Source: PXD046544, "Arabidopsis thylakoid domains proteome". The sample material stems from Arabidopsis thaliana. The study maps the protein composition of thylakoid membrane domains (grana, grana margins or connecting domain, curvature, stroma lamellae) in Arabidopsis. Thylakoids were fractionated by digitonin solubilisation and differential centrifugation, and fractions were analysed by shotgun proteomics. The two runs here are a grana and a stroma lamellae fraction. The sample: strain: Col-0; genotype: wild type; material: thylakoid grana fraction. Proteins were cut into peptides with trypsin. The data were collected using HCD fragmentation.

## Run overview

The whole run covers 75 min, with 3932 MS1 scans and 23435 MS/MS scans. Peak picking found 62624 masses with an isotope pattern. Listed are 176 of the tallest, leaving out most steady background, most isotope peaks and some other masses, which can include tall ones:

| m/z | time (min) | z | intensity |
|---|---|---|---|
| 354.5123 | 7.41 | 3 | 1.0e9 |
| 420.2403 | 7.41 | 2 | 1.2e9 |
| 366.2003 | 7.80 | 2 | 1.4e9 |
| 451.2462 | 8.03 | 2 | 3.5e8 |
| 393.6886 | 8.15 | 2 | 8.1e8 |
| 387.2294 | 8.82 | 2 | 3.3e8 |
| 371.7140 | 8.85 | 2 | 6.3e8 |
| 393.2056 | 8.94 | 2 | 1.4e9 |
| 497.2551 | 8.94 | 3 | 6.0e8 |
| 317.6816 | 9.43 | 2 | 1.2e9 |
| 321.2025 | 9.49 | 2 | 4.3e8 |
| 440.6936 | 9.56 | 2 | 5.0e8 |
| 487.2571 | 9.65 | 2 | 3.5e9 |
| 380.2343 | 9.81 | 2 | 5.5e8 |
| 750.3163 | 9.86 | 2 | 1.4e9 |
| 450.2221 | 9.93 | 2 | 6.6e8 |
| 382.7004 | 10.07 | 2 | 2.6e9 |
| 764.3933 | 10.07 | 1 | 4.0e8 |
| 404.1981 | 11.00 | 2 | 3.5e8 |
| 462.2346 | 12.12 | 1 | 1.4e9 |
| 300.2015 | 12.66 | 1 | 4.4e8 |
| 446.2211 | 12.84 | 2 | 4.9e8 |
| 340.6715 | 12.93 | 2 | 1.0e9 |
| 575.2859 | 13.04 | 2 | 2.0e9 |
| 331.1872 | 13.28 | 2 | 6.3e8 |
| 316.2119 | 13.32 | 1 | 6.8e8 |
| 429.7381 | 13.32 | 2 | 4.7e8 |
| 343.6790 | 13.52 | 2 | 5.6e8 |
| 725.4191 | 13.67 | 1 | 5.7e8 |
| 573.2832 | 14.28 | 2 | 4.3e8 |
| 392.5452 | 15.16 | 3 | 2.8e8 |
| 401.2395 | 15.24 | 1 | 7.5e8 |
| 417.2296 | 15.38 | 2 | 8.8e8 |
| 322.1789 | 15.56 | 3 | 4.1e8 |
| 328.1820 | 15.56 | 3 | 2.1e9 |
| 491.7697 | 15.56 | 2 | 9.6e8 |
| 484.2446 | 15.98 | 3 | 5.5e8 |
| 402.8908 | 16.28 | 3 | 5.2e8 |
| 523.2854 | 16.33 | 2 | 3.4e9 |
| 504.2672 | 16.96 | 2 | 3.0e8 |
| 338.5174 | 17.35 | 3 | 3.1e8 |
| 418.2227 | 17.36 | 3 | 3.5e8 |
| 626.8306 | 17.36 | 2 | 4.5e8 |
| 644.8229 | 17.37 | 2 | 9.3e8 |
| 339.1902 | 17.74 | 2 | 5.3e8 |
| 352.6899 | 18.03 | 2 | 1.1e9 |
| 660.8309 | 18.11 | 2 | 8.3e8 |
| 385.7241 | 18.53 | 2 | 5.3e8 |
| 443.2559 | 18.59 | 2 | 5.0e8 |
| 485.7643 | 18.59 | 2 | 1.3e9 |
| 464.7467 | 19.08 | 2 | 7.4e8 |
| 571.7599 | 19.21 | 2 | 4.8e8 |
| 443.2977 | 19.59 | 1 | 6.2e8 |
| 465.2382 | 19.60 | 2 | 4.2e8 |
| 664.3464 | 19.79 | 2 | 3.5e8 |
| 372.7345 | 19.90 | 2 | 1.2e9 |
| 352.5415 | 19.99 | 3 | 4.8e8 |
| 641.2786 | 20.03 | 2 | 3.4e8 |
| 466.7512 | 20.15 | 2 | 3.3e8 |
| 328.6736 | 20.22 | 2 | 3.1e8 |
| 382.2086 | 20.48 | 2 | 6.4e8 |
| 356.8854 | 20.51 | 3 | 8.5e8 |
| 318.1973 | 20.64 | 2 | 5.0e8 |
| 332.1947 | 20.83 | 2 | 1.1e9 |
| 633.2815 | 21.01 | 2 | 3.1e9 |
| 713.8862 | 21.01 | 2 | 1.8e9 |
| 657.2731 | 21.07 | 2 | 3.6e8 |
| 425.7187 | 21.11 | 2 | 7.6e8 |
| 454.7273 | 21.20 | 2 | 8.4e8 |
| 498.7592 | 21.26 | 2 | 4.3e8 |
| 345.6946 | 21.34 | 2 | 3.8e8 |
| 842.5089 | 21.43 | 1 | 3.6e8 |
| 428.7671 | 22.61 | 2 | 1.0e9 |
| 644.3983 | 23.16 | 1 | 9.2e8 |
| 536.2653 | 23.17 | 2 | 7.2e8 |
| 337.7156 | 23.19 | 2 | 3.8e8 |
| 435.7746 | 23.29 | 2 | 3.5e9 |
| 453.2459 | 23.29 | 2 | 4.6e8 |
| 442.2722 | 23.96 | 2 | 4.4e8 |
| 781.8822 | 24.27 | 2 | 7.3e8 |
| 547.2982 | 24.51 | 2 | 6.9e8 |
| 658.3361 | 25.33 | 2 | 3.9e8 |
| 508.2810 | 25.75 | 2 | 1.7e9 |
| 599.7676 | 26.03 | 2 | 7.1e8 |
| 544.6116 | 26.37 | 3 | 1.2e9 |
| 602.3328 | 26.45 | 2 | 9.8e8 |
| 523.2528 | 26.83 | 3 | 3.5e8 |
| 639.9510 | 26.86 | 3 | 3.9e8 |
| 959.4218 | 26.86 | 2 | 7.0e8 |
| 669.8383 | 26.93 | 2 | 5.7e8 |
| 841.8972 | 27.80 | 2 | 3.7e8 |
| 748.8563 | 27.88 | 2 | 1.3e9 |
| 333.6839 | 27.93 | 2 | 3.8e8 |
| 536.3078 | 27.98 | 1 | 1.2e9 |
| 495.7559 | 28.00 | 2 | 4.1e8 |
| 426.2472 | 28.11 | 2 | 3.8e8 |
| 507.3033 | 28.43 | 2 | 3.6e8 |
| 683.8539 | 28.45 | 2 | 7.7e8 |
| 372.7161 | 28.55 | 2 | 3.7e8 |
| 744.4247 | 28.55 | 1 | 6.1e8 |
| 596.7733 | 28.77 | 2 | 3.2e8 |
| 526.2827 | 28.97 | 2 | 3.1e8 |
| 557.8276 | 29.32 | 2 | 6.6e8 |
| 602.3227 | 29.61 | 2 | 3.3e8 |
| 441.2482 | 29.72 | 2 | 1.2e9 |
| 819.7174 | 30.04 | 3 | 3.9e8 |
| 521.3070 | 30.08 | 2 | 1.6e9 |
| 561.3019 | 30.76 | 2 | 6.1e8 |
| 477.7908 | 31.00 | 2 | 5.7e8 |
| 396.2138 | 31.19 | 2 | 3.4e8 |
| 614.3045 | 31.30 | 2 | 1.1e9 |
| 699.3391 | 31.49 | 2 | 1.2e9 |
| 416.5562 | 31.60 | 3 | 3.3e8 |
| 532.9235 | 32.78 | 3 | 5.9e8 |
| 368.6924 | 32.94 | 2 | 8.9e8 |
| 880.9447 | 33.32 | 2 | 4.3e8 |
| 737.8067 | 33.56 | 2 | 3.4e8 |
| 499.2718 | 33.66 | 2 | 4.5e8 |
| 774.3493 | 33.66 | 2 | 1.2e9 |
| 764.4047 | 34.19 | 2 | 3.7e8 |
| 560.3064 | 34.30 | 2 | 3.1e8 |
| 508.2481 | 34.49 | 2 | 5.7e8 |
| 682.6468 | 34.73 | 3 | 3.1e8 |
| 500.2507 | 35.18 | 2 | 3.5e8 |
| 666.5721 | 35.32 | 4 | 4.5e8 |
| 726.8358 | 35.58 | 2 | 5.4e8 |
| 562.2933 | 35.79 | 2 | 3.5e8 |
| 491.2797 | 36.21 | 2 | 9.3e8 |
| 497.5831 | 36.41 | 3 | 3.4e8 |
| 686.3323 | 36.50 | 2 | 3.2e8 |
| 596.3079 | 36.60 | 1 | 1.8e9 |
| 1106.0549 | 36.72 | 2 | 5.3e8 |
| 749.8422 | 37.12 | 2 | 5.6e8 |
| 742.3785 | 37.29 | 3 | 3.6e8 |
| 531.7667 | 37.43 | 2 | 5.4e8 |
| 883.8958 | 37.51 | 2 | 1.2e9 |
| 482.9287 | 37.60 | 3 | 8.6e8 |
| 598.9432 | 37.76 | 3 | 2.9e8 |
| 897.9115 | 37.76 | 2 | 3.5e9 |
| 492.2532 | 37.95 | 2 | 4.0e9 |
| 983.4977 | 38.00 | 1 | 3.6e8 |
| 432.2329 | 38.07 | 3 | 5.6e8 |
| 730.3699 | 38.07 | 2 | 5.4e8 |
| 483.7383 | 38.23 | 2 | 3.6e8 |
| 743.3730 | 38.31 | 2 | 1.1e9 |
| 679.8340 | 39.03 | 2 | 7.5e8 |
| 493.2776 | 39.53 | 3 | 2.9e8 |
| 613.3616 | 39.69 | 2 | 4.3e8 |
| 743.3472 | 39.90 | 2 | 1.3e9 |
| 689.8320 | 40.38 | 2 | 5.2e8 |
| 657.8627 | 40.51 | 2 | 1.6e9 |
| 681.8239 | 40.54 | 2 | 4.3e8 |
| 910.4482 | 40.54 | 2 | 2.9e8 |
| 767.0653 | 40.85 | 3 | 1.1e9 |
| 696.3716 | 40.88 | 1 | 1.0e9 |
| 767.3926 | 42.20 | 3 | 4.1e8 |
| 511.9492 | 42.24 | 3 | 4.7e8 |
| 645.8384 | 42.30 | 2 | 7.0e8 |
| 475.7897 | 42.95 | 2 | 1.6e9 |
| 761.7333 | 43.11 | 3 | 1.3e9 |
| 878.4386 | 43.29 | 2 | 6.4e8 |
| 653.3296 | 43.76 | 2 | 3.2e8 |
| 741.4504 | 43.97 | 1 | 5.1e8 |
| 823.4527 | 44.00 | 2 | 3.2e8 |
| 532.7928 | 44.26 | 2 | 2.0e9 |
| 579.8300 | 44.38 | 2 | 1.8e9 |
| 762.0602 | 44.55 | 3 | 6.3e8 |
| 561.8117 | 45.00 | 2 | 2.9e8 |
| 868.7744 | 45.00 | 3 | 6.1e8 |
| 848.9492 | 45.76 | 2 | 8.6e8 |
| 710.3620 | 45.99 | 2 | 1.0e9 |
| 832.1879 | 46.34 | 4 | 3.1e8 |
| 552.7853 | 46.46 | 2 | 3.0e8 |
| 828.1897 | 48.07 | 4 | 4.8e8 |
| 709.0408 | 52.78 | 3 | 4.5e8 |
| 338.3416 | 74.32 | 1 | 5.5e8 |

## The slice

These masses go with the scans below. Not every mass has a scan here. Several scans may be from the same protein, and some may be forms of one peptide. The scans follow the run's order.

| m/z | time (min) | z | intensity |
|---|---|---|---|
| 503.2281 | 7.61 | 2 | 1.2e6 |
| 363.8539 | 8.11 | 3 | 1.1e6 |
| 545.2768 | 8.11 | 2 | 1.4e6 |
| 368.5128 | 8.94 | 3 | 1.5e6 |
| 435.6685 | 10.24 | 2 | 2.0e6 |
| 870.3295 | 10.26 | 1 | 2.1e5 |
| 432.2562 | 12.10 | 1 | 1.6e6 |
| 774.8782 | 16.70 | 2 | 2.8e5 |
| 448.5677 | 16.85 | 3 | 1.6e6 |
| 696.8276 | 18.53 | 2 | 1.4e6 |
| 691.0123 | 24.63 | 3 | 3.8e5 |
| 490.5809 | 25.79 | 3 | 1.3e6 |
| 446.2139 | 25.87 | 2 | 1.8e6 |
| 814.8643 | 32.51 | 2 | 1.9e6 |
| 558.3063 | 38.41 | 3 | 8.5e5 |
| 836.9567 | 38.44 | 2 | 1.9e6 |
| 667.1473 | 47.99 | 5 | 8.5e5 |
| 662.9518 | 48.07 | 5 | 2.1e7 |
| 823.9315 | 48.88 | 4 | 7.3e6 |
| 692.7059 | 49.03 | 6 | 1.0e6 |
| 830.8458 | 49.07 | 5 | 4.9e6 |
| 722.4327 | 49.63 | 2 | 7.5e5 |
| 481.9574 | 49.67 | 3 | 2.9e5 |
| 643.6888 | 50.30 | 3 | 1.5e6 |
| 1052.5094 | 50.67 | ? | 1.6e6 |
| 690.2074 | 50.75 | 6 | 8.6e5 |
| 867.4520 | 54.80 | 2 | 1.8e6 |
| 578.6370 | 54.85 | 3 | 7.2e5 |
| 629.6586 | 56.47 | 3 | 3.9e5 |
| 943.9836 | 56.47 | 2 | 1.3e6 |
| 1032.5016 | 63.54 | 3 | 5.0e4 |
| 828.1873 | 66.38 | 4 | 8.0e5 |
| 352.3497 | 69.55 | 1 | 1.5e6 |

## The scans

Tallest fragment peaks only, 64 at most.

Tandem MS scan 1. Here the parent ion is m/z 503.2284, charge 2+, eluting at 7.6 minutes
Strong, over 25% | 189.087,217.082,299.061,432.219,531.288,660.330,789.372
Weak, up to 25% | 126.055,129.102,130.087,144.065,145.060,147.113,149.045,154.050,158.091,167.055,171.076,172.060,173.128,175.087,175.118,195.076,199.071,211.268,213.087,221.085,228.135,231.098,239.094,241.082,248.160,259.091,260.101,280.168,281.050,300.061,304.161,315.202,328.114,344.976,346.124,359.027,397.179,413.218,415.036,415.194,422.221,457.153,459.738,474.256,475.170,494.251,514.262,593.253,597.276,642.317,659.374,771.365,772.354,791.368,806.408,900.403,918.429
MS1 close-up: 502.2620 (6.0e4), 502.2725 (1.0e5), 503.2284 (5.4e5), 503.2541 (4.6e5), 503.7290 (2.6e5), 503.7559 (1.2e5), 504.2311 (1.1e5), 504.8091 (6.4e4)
Matched peaks: 158.091 y1-NH3, 175.118 y1, 189.087 a2, 199.071 b2-H2O, 217.082 b2, 228.135 int VQ, 231.098 int EE-CO, 241.082 int EE-H2O, 259.091 int EE, 304.161 y2, 328.114 b3-H2O, 346.124 b3, 415.194 y3-NH3, 432.219 y3, 457.153 b4-H2O, 475.170 b4, 514.262 y4-NH3, 531.288 y4, 642.317 y5-H2O, 660.330 y5, 771.365 y6-H2O, 789.372 y6, 900.403 y7-H2O
Peptide: SEEEVQER 99%
Protein: hypothetical protein (AXX17_At2g40150, A0A178VN99)

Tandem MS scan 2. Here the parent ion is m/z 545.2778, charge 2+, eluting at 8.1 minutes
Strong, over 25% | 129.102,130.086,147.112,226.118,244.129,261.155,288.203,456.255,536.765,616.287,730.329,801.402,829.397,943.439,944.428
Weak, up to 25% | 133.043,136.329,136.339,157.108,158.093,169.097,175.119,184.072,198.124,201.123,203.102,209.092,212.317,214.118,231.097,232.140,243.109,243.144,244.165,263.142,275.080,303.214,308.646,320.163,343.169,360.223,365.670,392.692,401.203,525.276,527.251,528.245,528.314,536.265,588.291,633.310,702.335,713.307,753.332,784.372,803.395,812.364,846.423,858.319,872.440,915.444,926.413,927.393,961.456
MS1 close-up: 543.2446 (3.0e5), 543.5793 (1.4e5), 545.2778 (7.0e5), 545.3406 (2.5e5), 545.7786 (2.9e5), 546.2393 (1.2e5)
Matched peaks: 129.102 y1-H2O, 130.086 y1-NH3, 133.043 immonium C(cam), 147.112 y1, 214.118 int NV, 243.144 y2-H2O, 244.129 y2-NH3, 261.155 y2, 275.080 int C[Carbamidomethyl]N, 308.646 b5++, 343.169 b3, 360.223 y3, 365.670 b6++, 456.255 b4, 536.265 precursor-H2O++, 536.765 precursor-NH3++, 588.291 a5, 616.287 b5, 702.335 a6, 713.307 b6-NH3, 730.329 b6, 801.402 a7, 812.364 b7-NH3, 829.397 b7, 915.444 a8, 926.413 b8-NH3, 943.439 b8
Peptide: RGEIC[Carbamidomethyl]NVNK 99%
Protein: Peptidyl-prolyl cis-trans isomerase CYP26-2, chloroplastic (CYP26-2, F4HTT6)

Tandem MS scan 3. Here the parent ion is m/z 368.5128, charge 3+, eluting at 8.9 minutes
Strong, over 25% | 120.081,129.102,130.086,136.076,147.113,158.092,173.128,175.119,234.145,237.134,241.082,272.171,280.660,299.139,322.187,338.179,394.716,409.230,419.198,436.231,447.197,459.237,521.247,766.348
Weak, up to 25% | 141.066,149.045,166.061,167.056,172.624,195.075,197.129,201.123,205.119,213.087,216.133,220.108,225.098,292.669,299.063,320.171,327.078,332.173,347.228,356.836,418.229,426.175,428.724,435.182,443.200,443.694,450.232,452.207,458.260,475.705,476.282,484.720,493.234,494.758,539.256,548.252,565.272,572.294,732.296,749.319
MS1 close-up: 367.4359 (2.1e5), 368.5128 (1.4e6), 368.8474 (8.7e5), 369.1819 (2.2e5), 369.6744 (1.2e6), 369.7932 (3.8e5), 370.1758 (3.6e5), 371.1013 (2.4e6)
Matched peaks: 120.081 immonium F, 158.092 y1-NH3, 173.128 a2, 175.119 y1, 201.123 b2, 320.171 b3-H2O, 322.187 y2, 338.179 b3, 419.198 y3-NH3, 436.231 y3, 443.200 y7-H2O++, 443.694 y7-NH3++, 452.207 y7++, 521.247 b5-H2O, 539.256 b5, 548.252 y4-NH3, 565.272 y4, 749.319 y6-NH3, 766.348 y6
Peptide: TVHSNENFR 99%
Protein: Thylakoid lumenal protein TL20.3, chloroplastic (TL20.3, Q8H1Q1)

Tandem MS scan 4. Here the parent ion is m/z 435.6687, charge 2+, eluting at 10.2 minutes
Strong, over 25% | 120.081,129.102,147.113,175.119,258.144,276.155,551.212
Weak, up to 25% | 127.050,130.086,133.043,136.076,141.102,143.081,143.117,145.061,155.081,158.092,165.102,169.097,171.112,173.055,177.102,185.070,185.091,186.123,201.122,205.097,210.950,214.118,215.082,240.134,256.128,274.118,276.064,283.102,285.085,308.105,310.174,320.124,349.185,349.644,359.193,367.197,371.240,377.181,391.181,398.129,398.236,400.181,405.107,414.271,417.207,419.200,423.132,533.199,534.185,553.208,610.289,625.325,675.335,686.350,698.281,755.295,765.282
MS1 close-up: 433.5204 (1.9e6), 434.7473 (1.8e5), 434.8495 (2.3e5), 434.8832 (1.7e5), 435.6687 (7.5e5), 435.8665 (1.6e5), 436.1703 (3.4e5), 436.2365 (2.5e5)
Matched peaks: 120.081 immonium F, 129.102 y1-H2O, 130.086 y1-NH3, 133.043 immonium C(cam), 145.061 a2, 147.113 y1, 173.055 b2, 177.102 int GF-CO, 205.097 int GF, 258.144 y2-H2O, 276.064 int C[Carbamidomethyl]D, 276.155 y2, 308.105 int FC[Carbamidomethyl], 320.124 b3, 349.644 y5++, 391.181 y3, 405.107 int C[Carbamidomethyl]DE, 423.132 int FC[Carbamidomethyl]D, 533.199 y4-H2O, 534.185 y4-NH3, 551.212 y4, 698.281 y5, 755.295 y6
Peptide: DGFC[Carbamidomethyl]DEK 99%
Protein: Thylakoid lumenal protein TL20.3, chloroplastic (TL20.3, Q8H1Q1)

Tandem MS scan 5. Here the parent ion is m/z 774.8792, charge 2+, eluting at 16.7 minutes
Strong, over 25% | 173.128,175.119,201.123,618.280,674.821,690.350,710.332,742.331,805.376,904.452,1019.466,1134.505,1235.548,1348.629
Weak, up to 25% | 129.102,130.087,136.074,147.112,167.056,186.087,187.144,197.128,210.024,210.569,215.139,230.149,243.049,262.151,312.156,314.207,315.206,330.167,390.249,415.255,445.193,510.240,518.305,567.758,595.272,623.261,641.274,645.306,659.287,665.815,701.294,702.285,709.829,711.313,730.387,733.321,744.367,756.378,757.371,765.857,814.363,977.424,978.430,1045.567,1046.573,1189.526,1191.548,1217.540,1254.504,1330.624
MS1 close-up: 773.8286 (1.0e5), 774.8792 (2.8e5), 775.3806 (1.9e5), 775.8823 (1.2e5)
Matched peaks: 173.128 a2, 175.119 y1, 187.144 int LT-CO, 197.128 int LT-H2O, 201.123 b2, 215.139 int LT, 312.156 int LTD-H2O, 314.207 b3, 330.167 int LTD, 390.249 y3, 415.255 b4, 445.193 int LTDD, 510.240 y9++, 518.305 y4, 567.758 y10++, 618.280 y11++, 645.306 b6, 665.815 y12-H2O++, 674.821 y12++, 690.350 y6, 744.367 b7, 805.376 y7, 904.452 y8, 1019.466 y9, 1134.505 y10, 1217.540 y11-H2O, 1235.548 y11, 1330.624 y12-H2O, 1348.629 y12
Peptide: TVLTDDVDGDQSKR 98%
Protein: hypothetical protein (AT9943_LOCUS9770, A0A7G2EEM9)

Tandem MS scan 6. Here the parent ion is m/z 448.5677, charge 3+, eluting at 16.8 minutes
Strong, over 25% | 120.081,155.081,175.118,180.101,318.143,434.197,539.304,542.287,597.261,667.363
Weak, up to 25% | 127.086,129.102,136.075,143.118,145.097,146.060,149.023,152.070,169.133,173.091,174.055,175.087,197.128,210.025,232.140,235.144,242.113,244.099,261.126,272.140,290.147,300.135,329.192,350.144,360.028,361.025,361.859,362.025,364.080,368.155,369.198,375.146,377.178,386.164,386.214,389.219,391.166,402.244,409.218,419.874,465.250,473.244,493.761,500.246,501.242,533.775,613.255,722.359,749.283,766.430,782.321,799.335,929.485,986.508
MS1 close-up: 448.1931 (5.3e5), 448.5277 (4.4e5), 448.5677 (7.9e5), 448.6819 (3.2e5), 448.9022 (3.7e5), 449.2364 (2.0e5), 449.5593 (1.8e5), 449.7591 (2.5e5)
Matched peaks: 136.075 immonium Y, 175.118 y1, 197.128 b2-CH4SO, 261.126 b2, 318.143 int PGY, 361.859 y10+++, 402.244 y4, 465.250 y8++, 493.761 y9++, 533.775 y10-NH3++, 539.304 y5, 542.287 y10++, 667.363 y6, 766.430 y7, 929.485 y8, 986.508 y9
Peptide: IM[Oxidation]PGYVQHGGIR 99%
Protein: Peptidyl-prolyl cis-trans isomerase CYP26-2, chloroplastic (CYP26-2, F4HTT6)

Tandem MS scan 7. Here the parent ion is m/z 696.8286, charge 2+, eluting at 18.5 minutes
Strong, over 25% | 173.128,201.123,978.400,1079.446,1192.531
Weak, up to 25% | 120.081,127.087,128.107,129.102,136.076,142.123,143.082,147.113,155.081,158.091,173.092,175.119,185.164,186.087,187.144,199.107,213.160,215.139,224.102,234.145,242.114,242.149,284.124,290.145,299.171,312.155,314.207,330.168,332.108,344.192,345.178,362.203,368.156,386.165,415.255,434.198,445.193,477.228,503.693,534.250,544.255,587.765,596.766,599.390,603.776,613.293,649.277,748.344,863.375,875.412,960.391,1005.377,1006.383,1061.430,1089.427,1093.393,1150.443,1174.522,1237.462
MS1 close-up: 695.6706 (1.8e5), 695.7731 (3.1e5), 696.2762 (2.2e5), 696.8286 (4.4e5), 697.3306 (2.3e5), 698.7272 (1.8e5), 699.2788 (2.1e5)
Against scan 5, this peptide measures about 156.10 Da lighter. Shared peaks include that scan's b2, b3 and b4. Moved by the same mass: that scan's y3 to 234.145 (y2 here), y4 to 362.203 (y3 here), y6 to 534.250 (y5 here), y7 to 649.277 (y6 here), y8 to 748.344 (y7 here).
Matched peaks: 129.102 y1-H2O, 147.113 y1, 173.128 a2, 185.164 int VL-CO, 187.144 int LT-CO, 201.123 b2, 213.160 int VL, 215.139 int LT, 234.145 y2, 312.155 int LTD-H2O, 314.207 b3, 330.168 int LTD, 332.108 int TDD, 344.192 y3-H2O, 345.178 y3-NH3, 362.203 y3, 415.255 b4, 445.193 int LTDD, 477.228 y4, 534.250 y5, 587.765 y11-H2O++, 596.766 y11++, 649.277 y6, 748.344 y7, 863.375 y8, 960.391 y9-H2O, 978.400 y9, 1061.430 y10-H2O, 1079.446 y10, 1174.522 y11-H2O, 1192.531 y11
Peptide: TVLTDDVDGDQSK 99%
Protein: hypothetical protein (AT9943_LOCUS9770, A0A7G2EEM9)

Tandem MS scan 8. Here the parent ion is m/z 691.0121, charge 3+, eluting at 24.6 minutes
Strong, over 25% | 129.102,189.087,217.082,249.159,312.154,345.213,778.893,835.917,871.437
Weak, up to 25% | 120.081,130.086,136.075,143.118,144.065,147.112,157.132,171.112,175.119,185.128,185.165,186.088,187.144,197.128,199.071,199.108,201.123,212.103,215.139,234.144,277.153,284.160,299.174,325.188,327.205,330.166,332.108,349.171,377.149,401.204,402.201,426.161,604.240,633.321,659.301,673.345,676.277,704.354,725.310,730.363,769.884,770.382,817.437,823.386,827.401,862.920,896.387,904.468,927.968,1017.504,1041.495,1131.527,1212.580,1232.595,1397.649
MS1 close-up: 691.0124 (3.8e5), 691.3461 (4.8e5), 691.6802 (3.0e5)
Matched peaks: 129.102 y1-H2O, 130.086 y1-NH3, 147.112 y1, 157.132 int IA-CO, 171.112 int PT-CO, 185.128 int IA, 186.088 int AN, 187.144 int TI-CO, 189.087 a2, 197.128 int TI-H2O, 199.071 b2-H2O, 199.108 int PT, 212.103 int NP, 215.139 int TI, 217.082 b2, 312.154 b3-H2O, 325.188 int PNL, 327.205 y3-H2O, 330.166 b3, 345.213 y3, 401.204 b4, 673.345 y11++, 730.363 y12++, 769.884 y13-H2O++, 770.382 y13-NH3++, 778.893 y13++, 827.401 y14-NH3++, 835.917 y14++, 862.920 y15-NH3++, 871.437 y15++, 927.968 y16++, 1017.504 y8, 1232.595 y10
Peptide: DTIANPNLTNC[Carbamidomethyl]ENRIPTK 99%
Protein: Peptidyl-prolyl cis-trans isomerase CYP26-2, chloroplastic (CYP26-2, F4HTT6)

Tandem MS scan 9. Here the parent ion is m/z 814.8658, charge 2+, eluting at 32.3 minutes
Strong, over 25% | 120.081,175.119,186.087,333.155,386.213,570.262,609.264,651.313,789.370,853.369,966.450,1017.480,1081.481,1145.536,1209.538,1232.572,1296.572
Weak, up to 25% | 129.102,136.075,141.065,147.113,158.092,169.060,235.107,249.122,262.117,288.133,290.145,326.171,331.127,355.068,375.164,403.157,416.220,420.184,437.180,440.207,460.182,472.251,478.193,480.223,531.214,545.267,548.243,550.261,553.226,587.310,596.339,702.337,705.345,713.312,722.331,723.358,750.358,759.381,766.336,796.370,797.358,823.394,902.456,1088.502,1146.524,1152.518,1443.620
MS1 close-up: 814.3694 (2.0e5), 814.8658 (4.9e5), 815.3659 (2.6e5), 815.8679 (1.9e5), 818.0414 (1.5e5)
Matched peaks: 120.081 immonium F, 158.092 a2, 169.060 b2-NH3, 175.119 y1, 186.087 b2, 235.107 int FS, 262.117 int NF, 290.145 y2, 333.155 b3, 403.157 b4-NH3, 420.184 b4, 437.180 y3, 460.182 b5-NH3, 531.214 b6-NH3, 548.243 b6, 550.261 y4, 587.310 y5-CH4SO, 651.313 y5, 702.337 y6-CH4SO, 713.312 y13-H2O++, 722.331 y13++, 766.336 y6, 789.370 y7-CH4SO, 853.369 y7, 902.456 y8-CH4SO, 966.450 y8, 1017.480 y9-CH4SO, 1081.481 y9, 1145.536 y11-CH4SO, 1152.518 y10, 1209.538 y11, 1232.572 y12-CH4SO, 1296.572 y12
Peptide: ANFSGADLSDTLM[Oxidation]DR 99%
Protein: Thylakoid lumenal protein TL20.3, chloroplastic (TL20.3, Q8H1Q1)

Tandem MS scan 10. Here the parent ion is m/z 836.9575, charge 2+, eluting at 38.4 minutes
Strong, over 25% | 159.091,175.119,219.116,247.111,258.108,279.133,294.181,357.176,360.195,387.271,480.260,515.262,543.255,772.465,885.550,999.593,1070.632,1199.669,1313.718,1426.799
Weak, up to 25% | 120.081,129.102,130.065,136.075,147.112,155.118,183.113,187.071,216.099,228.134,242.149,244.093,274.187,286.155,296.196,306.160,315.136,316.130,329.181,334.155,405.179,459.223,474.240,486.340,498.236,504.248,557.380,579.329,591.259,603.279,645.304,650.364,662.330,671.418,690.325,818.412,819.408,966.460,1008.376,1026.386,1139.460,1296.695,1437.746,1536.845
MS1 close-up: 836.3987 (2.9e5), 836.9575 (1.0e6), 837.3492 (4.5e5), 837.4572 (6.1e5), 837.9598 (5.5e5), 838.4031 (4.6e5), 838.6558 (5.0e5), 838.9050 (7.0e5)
Matched peaks: 175.119 y1, 183.113 b2-CH4SO, 216.099 int TN, 219.116 a2, 228.134 int LN, 244.093 int NE, 247.111 b2, 274.187 y2, 296.196 b3-CH4SO, 329.181 int NLT, 357.176 int LNE, 360.195 b3, 387.271 y3, 474.240 b4, 486.340 y4, 557.380 y5, 603.279 b5, 671.418 y6, 772.465 y7, 885.550 y8, 999.593 y9, 1070.632 y10, 1199.669 y11, 1296.695 y12-NH3, 1313.718 y12, 1426.799 y13
Peptide: M[Oxidation]VLNEANLTNAVLVR 99%
Protein: Thylakoid lumenal protein TL20.3, chloroplastic (TL20.3, Q8H1Q1)

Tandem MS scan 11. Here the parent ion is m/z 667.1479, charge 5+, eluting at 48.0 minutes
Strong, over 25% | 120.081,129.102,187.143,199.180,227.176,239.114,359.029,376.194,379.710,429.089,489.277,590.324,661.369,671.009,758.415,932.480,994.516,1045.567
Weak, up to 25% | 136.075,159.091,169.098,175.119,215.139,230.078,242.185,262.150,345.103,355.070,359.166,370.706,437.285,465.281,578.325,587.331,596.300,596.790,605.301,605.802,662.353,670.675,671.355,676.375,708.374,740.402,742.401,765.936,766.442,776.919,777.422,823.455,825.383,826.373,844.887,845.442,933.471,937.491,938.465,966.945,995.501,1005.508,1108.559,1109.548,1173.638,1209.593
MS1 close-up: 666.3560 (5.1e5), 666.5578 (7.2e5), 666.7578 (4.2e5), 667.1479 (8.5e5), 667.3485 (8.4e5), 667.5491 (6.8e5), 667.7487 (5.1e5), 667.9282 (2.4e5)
Matched peaks: 120.081 immonium F, 169.098 int PA, 175.119 y1, 187.143 int IT-CO, 199.180 a2, 215.139 int IT, 227.176 b2, 230.078 int ND, 239.114 int TH, 242.185 int IK, 262.150 y2, 359.166 y3-NH3, 370.706 y7-H2O++, 376.194 y3, 379.710 y7++, 437.285 a4, 465.281 b4, 489.277 y4, 578.325 y11-H2O++, 587.331 y11++, 590.324 y5, 596.300 b11-H2O++, 596.790 b11-NH3++, 605.301 b11++, 605.802 b11++ iso1, 661.369 y6, 670.675 y18+++, 671.009 y18+++ iso1, 676.375 b6, 708.374 y19+++, 740.402 y7-H2O, 758.415 y7, 765.936 y14++, 766.442 y14++ iso1, 823.455 b7, 844.887 b15++, 845.442 y8, 932.480 y9, 937.491 b8, 966.945 b17++, 994.516 b9, 1005.508 y18++, 1045.567 y10, 1108.559 b10, 1173.638 y11, 1209.593 b11
Peptide: IITHPNFNGNTLDNDIMLIKLSSPATLNSR with a sodium ion in place of a proton (+21.982 Da) (unlocalised) 90%
Protein: Trypsin (P00761, Sus scrofa), a common contaminant

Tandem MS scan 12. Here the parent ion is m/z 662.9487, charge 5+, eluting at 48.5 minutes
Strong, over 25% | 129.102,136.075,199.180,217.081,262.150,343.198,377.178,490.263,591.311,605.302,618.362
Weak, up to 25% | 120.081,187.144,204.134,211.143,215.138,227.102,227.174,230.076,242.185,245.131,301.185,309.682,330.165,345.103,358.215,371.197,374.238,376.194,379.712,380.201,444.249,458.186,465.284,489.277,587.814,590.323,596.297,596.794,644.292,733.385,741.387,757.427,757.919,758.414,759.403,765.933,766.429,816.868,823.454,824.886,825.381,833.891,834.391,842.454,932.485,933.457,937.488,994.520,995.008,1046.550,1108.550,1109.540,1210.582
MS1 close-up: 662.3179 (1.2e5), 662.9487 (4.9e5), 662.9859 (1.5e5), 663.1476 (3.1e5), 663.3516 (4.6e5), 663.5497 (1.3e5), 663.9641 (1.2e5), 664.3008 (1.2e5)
Relative to scan 11, this peptide measures about 21.00 Da lighter. The peaks in common include scan 11's b2, b4, b7, b8, b9, b10, b11++ and y2. Shifted by that mass, divided by the ion's charge: scan 11's y18++ to 995.008.
Matched peaks: 120.081 immonium F, 187.144 int IT-CO, 199.180 a2, 215.138 int IT, 227.174 b2, 230.076 int DN, 242.185 int IK, 245.131 int IM, 262.150 y2, 330.165 int TLD, 345.103 int DND, 358.215 int IML, 371.197 y7-H2O++, 377.178 y3, 380.201 y7++, 458.186 int LDND, 465.284 b4, 490.263 y4, 587.814 y11++, 591.311 y5, 596.297 b11-H2O++, 596.794 b11-NH3++, 605.302 b11++, 741.387 y7-H2O, 757.427 y14-H2O++, 757.919 y14-NH3++, 758.414 y14-NH3++ iso1, 759.403 y7, 766.429 y14++, 823.454 b7, 824.886 b15-H2O++, 825.381 b15-NH3++, 833.891 b15++, 834.391 b15++ iso1, 933.457 y9, 937.488 b8, 994.520 b9, 995.008 y18++, 1046.550 y10, 1108.550 b10
Peptide: IITHPNFNGNTLDNDIMLIKLSSPATLN[Deamidated]SR 95%
Protein: Trypsin (P00761, Sus scrofa), a common contaminant

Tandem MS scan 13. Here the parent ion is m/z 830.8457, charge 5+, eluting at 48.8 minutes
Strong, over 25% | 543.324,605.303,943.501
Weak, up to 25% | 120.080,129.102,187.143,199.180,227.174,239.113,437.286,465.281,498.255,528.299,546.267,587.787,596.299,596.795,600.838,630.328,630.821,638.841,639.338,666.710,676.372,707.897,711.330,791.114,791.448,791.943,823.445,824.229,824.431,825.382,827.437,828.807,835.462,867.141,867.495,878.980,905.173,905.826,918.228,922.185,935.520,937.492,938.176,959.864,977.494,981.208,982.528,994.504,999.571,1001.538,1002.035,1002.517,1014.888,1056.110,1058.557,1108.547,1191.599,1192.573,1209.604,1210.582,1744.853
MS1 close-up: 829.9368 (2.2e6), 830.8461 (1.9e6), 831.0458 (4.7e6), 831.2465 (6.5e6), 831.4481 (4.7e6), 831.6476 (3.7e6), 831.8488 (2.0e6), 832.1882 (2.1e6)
Relative to scan 12, the neutral mass is about 839.48 Da heavier. Recurring here: that scan's b2, b4, b7, b8, b9, b10 and b11++.
Matched peaks: 120.080 immonium F, 199.180 a2, 227.174 b2, 239.113 int TH, 437.286 a4, 465.281 b4, 498.255 int PATLN[Deamidated], 528.299 y15+++, 543.324 y10++, 546.267 b10-NH3++, 596.299 b11-H2O++, 596.795 b11-NH3++, 600.838 y11++, 605.303 b11++, 666.710 y19+++, 676.372 b6, 707.897 y13++, 791.114 y22+++, 791.448 y22+++ iso1, 791.943 y15++, 823.445 b7, 825.382 b15-NH3++, 827.437 precursor-NH3^5, 828.807 y23+++, 835.462 y16++, 867.141 y24+++, 878.980 y17++, 905.173 y25+++, 935.520 y18++, 937.492 b8, 943.501 y26+++, 977.494 b9-NH3, 981.208 y27+++, 994.504 b9, 999.571 y19++, 1014.888 y28+++, 1056.110 y20++, 1108.547 b10, 1191.599 b11-H2O, 1192.573 b11-NH3, 1209.604 b11
Peptide: IITHPNFNGNTLDNDIM[Oxidation]LIKLSSPATLN[Deamidated]SRVATVSLPR 98%
Protein: Trypsin (P00761, Sus scrofa), a common contaminant

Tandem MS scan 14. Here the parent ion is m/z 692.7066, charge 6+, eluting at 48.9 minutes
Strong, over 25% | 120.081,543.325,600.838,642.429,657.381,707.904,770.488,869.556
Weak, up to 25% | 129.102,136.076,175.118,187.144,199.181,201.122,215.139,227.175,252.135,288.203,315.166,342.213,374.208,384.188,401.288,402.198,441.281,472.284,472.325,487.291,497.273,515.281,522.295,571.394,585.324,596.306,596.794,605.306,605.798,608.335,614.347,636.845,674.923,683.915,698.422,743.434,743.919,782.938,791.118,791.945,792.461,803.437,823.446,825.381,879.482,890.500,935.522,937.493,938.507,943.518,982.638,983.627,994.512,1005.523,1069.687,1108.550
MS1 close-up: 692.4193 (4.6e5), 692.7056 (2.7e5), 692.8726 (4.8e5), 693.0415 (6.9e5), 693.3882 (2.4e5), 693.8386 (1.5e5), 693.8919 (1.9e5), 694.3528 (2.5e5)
Matched peaks: 120.081 immonium F, 175.118 y1, 187.144 int IT-CO, 199.181 a2, 201.122 int LS, 215.139 int IT, 227.175 b2, 374.208 int IM[Oxidation]L, 472.284 y4, 487.291 int IM[Oxidation]LI, 543.325 y10++, 596.306 b11-H2O++, 596.794 b11-NH3++, 600.838 y11++, 605.306 b11++, 657.381 y12++, 707.904 y13++, 743.434 y7, 782.938 y15-H2O++, 791.118 y22+++, 791.945 y15++, 823.446 b7, 825.381 b15-NH3++, 935.522 y18++, 937.493 b8, 943.518 y26+++, 994.512 b9, 1108.550 b10
Peptide: IITHPNFNGNTLDNDIM[Oxidation]LIKLSSPATLN[Deamidated]SRVATVSLPR at M+1 90%
Protein: Trypsin (P00761, Sus scrofa), a common contaminant

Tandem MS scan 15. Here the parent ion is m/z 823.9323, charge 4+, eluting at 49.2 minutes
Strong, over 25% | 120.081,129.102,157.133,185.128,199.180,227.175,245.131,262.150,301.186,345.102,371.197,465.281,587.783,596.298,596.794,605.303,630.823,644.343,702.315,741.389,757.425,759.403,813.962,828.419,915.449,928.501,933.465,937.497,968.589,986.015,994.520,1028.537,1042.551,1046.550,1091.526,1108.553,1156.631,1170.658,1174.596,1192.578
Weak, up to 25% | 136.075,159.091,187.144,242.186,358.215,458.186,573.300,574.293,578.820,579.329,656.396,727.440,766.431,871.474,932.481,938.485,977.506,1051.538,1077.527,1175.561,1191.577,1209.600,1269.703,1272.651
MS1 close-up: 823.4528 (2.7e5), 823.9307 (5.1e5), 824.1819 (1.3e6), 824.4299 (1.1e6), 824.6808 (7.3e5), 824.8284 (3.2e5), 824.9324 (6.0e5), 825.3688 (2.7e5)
Against scan 12, the neutral mass is about 18.01 Da lighter. Recurring here: that scan's b2, b4, b8, b9, b10, b11++ and y2. Moved by the same mass, divided by the ion's charge: that scan's y5 to 573.300, y7 to 741.389, y7++ to 371.197, y9 to 915.449, y10 to 1028.537.
Matched peaks: 120.081 immonium F, 199.180 a2, 227.175 b2, 242.186 int IK, 245.131 int IM, 262.150 y2, 345.102 int DND, 358.215 int IML, 371.197 y7++, 458.186 int LDND, 465.281 b4, 573.300 y5, 578.820 y11++, 596.298 b11-H2O++, 596.794 b11-NH3++, 605.303 b11++, 644.343 y6, 741.389 y7, 757.425 y14++, 813.962 y15++, 828.419 y8, 871.474 y16++, 915.449 y9, 928.501 y17++, 937.497 b8, 977.506 y18-NH3++, 986.015 y18++, 994.520 b9, 1028.537 y10, 1042.551 y19++, 1091.526 b10-NH3, 1108.553 b10, 1156.631 y11, 1191.577 b11-H2O, 1192.578 b11-NH3, 1209.600 b11, 1269.703 y12
Peptide: IITHPNFNGNTLDNDIMLIKLSSPATLN[Ammonia-loss]SR 70%
Protein: Trypsin (P00761, Sus scrofa), a common contaminant, if the peptide is right

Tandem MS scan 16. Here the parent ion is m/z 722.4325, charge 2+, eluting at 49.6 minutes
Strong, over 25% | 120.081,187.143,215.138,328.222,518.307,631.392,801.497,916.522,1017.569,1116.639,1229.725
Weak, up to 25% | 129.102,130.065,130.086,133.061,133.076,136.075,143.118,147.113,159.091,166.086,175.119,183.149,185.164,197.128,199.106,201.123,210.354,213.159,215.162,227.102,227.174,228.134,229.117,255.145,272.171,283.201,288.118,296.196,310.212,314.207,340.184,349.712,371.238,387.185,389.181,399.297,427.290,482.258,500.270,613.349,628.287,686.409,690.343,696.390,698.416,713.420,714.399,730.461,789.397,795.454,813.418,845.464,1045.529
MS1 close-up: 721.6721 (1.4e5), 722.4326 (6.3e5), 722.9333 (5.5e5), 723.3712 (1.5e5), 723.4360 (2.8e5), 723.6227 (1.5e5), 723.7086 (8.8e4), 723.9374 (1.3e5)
Matched peaks: 120.081 immonium F, 175.119 y1, 185.164 int LV-CO, 187.143 a2, 197.128 b2-H2O, 201.123 int VT, 213.159 int LV, 215.138 b2, 227.174 int LL, 255.145 y2-NH3, 272.171 y2, 288.118 int TDA, 296.196 int LVT-H2O, 310.212 b3-H2O, 314.207 int LVT, 328.222 b3, 371.238 y3, 387.185 int VTDA, 399.297 a4, 427.290 b4, 518.307 y4, 631.392 y5, 686.409 a7, 696.390 b7-H2O, 713.420 precursor-H2O++, 714.399 b7, 730.461 y6, 795.454 b8-H2O, 801.497 y7, 916.522 y8, 1017.569 y9, 1116.639 y10, 1229.725 y11
Peptide: TLLVTDAVIFVPR 99%
Protein: hypothetical protein (AT9943_LOCUS9770, A0A7G2EEM9)

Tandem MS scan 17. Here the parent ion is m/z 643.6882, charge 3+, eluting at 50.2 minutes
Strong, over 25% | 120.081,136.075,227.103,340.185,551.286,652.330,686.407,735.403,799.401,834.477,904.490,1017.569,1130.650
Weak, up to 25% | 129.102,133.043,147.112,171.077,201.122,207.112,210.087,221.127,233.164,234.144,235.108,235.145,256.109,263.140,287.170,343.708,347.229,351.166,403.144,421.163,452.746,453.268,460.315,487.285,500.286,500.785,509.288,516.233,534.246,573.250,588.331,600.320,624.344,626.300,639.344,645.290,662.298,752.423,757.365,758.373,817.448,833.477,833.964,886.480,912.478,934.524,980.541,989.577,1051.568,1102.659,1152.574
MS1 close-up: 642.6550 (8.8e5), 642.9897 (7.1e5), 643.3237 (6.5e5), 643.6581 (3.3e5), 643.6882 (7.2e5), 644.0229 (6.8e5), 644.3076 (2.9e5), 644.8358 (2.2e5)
Matched peaks: 120.081 immonium F, 129.102 y1-H2O, 136.075 immonium Y, 147.112 y1, 201.122 int VT, 235.145 a2, 263.140 b2, 287.170 y3-CH4SO, 351.166 y3, 452.746 b8++, 487.285 y5-CH4SO, 500.286 b9-H2O++, 500.785 b9-NH3++, 509.288 b9++, 551.286 y5, 588.331 y6-CH4SO, 600.320 b5-NH3, 652.330 y6, 735.403 y7-CH4SO, 799.401 y7, 817.448 b7, 833.964 y15++, 886.480 b8-H2O, 904.490 b8, 912.478 y8, 989.577 a9, 1017.569 b9, 1102.659 a10, 1130.650 b10
Peptide: YVTRPSLSLLFTSLM[Oxidation]GK 99%
Protein: hypothetical protein (AT9943_LOCUS9770, A0A7G2EEM9)

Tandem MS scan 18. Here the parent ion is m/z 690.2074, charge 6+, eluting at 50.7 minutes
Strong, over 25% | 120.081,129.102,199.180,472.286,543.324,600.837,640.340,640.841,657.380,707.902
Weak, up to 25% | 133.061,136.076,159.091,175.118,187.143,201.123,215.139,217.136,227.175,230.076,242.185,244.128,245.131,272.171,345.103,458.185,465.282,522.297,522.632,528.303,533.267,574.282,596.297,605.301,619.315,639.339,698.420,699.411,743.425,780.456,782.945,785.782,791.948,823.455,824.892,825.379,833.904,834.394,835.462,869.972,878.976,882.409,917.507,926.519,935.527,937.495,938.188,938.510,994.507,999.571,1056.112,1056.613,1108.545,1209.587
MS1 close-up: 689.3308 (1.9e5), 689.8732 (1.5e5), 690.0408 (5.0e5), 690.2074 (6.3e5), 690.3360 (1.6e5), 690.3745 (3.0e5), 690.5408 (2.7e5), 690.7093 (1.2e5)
Matched peaks: 120.081 immonium F, 175.118 y1, 187.143 int IT-CO, 199.180 a2, 201.123 int LS, 215.139 int IT, 217.136 int IM-CO, 227.175 b2, 230.076 int DN, 242.185 int IK, 245.131 int IM, 272.171 y2, 345.103 int DND, 458.185 int LDND, 465.282 b4, 472.286 y4, 528.303 y15+++, 543.324 y10++, 596.297 b11-H2O++, 600.837 y11++, 605.301 b11++, 657.380 y12++, 707.902 y13++, 743.425 y14++, 782.945 y15-H2O++, 785.782 y22+++, 791.948 y15++, 823.455 b7, 824.892 b15-H2O++, 825.379 b15-NH3++, 833.904 b15++, 835.462 y16++, 869.972 y17-H2O++, 878.976 y17++, 926.519 y18-H2O++, 935.527 y18++, 937.495 b8, 938.188 y26+++, 994.507 b9, 999.571 y19++, 1056.112 y20++, 1056.613 y20++ iso1, 1108.545 b10, 1209.587 b11
Peptide: IITHPNFNGNTLDNDIMLIKLSSPATLN[Deamidated]SRVATVSLPR at M+2 90%
Protein: Trypsin (P00761, Sus scrofa), a common contaminant

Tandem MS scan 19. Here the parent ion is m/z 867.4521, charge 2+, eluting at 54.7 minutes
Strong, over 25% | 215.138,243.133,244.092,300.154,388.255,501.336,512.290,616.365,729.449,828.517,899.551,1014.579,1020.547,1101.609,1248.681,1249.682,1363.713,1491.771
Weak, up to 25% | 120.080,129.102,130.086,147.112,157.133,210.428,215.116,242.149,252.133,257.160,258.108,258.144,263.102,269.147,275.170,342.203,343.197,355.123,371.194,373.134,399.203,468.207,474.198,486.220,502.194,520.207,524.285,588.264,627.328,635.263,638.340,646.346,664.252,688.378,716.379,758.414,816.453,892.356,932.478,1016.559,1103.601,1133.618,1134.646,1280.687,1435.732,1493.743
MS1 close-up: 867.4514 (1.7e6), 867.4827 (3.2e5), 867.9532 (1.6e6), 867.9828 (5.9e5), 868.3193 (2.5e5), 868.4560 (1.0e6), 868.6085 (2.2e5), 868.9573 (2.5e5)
Matched peaks: 120.080 immonium F, 129.102 y1-H2O, 130.086 y1-NH3, 147.112 y1, 215.138 a2, 242.149 int LQ, 243.133 b2, 244.092 int GAD, 257.160 y2-H2O, 258.108 int EGA, 258.144 y2-NH3, 263.102 int DF, 275.170 y2, 300.154 b3, 342.203 int IDL, 343.197 a4, 371.194 b4, 373.134 int EGAD, 388.255 y3, 468.207 b5-H2O, 486.220 b5, 501.336 y4, 616.365 y5, 729.449 y6, 828.517 y7, 899.551 y8, 1014.579 y9, 1101.609 y10, 1248.681 y11, 1249.682 y11 iso1, 1363.713 y12, 1491.771 y14
Peptide: IEGADFSDAVIDLLQK 99%
Protein: Thylakoid lumenal protein TL20.3, chloroplastic (TL20.3, Q8H1Q1)

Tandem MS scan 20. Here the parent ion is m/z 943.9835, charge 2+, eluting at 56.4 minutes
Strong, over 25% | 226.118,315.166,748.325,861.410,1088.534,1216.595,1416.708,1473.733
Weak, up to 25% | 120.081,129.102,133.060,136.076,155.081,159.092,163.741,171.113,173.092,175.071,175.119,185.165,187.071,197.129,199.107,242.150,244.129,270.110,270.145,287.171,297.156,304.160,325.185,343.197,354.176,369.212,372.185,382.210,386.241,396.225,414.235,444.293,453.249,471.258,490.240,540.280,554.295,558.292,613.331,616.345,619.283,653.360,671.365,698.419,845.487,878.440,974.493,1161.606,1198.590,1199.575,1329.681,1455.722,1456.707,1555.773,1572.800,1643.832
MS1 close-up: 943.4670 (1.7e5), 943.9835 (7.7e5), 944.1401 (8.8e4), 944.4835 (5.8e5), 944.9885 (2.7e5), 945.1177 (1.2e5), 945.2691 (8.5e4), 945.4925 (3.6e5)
Matched peaks: 155.081 b2-H2O, 159.092 immonium W, 171.113 int AV, 173.092 b2, 175.119 y1, 226.118 b3-H2O, 242.150 int LQ, 244.129 b3, 287.171 a4, 297.156 b4-H2O, 304.160 y2, 315.166 b4, 343.197 int TAAV, 386.241 a5, 396.225 b5-H2O, 414.235 b5, 453.249 b6-H2O, 471.258 b6, 490.240 y3, 540.280 b7-H2O, 558.292 b7, 619.283 y4, 653.360 b8-H2O, 671.365 b8, 748.325 y5, 861.410 y6, 974.493 y7, 1088.534 y8, 1198.590 y9-H2O, 1199.575 y9-NH3, 1216.595 y9, 1329.681 y10, 1416.708 y11, 1455.722 y12-H2O, 1456.707 y12-NH3, 1473.733 y12, 1555.773 y13-NH3, 1572.800 y13, 1643.832 y14
Peptide: ATAAVGSLQNLIEEWER 99%
Protein: Peptidyl-prolyl cis-trans isomerase CYP26-2, chloroplastic (CYP26-2, F4HTT6)

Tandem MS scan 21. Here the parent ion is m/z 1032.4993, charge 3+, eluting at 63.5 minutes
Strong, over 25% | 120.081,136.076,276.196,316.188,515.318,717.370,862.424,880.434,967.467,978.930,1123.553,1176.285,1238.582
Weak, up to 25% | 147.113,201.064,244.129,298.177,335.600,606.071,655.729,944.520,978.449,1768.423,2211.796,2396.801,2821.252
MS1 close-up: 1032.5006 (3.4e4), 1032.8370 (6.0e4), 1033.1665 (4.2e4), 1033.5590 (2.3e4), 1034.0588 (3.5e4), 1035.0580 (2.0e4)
Matched peaks: no ion series assigned
Peptide: unassigned

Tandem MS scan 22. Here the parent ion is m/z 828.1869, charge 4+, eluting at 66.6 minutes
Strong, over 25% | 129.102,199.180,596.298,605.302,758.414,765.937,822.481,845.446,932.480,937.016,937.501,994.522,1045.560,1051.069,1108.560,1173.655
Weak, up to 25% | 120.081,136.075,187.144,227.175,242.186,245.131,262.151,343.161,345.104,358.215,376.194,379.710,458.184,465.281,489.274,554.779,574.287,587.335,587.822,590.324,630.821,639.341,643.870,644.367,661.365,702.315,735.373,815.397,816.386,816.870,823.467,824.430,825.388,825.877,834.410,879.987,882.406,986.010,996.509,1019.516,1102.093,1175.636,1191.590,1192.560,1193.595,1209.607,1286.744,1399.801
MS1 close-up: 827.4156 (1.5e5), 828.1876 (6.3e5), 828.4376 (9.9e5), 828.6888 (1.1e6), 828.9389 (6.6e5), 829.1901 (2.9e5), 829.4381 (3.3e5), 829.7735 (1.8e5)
Compared with scan 12, this peptide measures about 0.99 Da lighter. The peaks in common include that scan's b2, b4, b8, b9, b10, b11++ and y2. Moved by the same mass, divided by the ion's charge: scan 12's y3 to 376.194, y4 to 489.274, y5 to 590.324, y7 to 758.414, y7++ to 379.710.
Matched peaks: 120.081 immonium F, 199.180 a2, 227.175 b2, 242.186 int IK, 245.131 int IM, 262.151 y2, 343.161 int LDN, 345.104 int DND, 358.215 int IML, 376.194 y3, 379.710 y7++, 458.184 int LDND, 465.281 b4, 489.274 y4, 554.779 b10++, 587.335 y11++, 590.324 y5, 596.298 b11-H2O++, 605.302 b11++, 643.870 y12++, 644.367 y12++ iso1, 661.365 y6, 758.414 y7, 765.937 y14++, 822.481 y15++, 825.388 b15-NH3++, 845.446 y8, 879.987 y16++, 932.480 y9, 937.016 y17++, 937.501 b8, 986.010 y18-NH3++, 994.522 b9, 1045.560 y10, 1051.069 y19++, 1108.560 b10, 1173.655 y11, 1191.590 b11-H2O, 1192.560 b11-NH3, 1209.607 b11, 1286.744 y12
Peptide: IITHPNFNGNTLDNDIMLIKLSSPATLNSR 99%
Protein: Trypsin (P00761, Sus scrofa), a common contaminant

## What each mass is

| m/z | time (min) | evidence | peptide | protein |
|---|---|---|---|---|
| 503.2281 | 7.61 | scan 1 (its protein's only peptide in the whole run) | SEEEVQER | hypothetical protein (A0A178VN99) (rests on one peptide) |
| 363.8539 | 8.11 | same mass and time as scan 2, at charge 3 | RGEIC[Carbamidomethyl]NVNK | CYP26-2 |
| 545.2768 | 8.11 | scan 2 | RGEIC[Carbamidomethyl]NVNK | CYP26-2 |
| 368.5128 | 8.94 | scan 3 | TVHSNENFR | TL20.3 |
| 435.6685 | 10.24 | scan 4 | DGFC[Carbamidomethyl]DEK | TL20.3 |
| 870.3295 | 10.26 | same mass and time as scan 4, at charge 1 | DGFC[Carbamidomethyl]DEK | TL20.3 |
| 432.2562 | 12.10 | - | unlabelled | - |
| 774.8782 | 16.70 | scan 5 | TVLTDDVDGDQSKR | hypothetical protein (A0A7G2EEM9) |
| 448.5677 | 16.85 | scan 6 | IM[Oxidation]PGYVQHGGIR | CYP26-2 |
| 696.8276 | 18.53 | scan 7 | TVLTDDVDGDQSK | hypothetical protein (A0A7G2EEM9) |
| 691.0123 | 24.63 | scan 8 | DTIANPNLTNC[Carbamidomethyl]ENRIPTK | CYP26-2 |
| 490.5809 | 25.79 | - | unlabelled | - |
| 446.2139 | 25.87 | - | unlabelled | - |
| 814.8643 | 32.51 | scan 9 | ANFSGADLSDTLM[Oxidation]DR | TL20.3 |
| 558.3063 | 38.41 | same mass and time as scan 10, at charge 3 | M[Oxidation]VLNEANLTNAVLVR | TL20.3 |
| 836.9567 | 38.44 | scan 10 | M[Oxidation]VLNEANLTNAVLVR | TL20.3 |
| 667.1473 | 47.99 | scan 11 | IITHPNFNGNTLDNDIMLIKLSSPATLNSR with a sodium ion in place of a proton (+21.982 Da); the site is not settled | Trypsin (P00761) of Sus scrofa, a contaminant |
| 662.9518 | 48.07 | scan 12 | IITHPNFNGNTLDNDIMLIKLSSPATLN[Deamidated]SR | Trypsin (P00761) of Sus scrofa, a contaminant |
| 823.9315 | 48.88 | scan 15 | IITHPNFNGNTLDNDIMLIKLSSPATLN[Ammonia-loss]SR (uncertain) | Trypsin (P00761) of Sus scrofa, a contaminant, if the peptide is right |
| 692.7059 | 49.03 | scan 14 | IITHPNFNGNTLDNDIM[Oxidation]LIKLSSPATLN[Deamidated]SRVATVSLPR at M+1 | Trypsin (P00761) of Sus scrofa, a contaminant |
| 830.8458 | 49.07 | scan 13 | IITHPNFNGNTLDNDIM[Oxidation]LIKLSSPATLN[Deamidated]SRVATVSLPR | Trypsin (P00761) of Sus scrofa, a contaminant |
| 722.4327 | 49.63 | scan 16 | TLLVTDAVIFVPR | hypothetical protein (A0A7G2EEM9) |
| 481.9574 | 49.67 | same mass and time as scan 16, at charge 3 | TLLVTDAVIFVPR | hypothetical protein (A0A7G2EEM9) |
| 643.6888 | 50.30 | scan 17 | YVTRPSLSLLFTSLM[Oxidation]GK | hypothetical protein (A0A7G2EEM9) |
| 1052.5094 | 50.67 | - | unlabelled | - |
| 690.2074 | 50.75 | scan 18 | IITHPNFNGNTLDNDIMLIKLSSPATLN[Deamidated]SRVATVSLPR at M+2 | Trypsin (P00761) of Sus scrofa, a contaminant |
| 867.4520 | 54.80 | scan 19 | IEGADFSDAVIDLLQK | TL20.3 |
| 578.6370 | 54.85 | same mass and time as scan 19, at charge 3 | IEGADFSDAVIDLLQK | TL20.3 |
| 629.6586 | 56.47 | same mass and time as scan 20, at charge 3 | ATAAVGSLQNLIEEWER | CYP26-2 |
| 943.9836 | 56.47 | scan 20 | ATAAVGSLQNLIEEWER | CYP26-2 |
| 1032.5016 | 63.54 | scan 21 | unlabelled | - |
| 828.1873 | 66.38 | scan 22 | IITHPNFNGNTLDNDIMLIKLSSPATLNSR | Trypsin (P00761) of Sus scrofa, a contaminant |
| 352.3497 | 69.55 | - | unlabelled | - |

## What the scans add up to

- Scans 2, 6, 8 and 20: 4 peptides of Peptidyl-prolyl cis-trans isomerase CYP26-2, chloroplastic (CYP26-2, F4HTT6). These scans cover residues 75-92, 144-155, 164-180 and 183-191 of its 317 residues.
- Scans 3, 4, 9, 10 and 19: 5 peptides of Thylakoid lumenal protein TL20.3, chloroplastic (TL20.3, Q8H1Q1). These scans cover residues 119-127, 159-188, 201-216 and 267-273 of its 280 residues.
- Scans 5, 7, 16 and 17: 4 peptides of hypothetical protein (AT9943_LOCUS9770, A0A7G2EEM9). These scans cover residues 61-74, 251-263 and 403-419 of its 515 residues.
- Scans 11, 12, 13, 14, 18 and 22: 2 peptides of Trypsin (P00761, Sus scrofa), a common contaminant. These scans cover residues 78-115 of its 231 residues. Scan 15 may belong here too.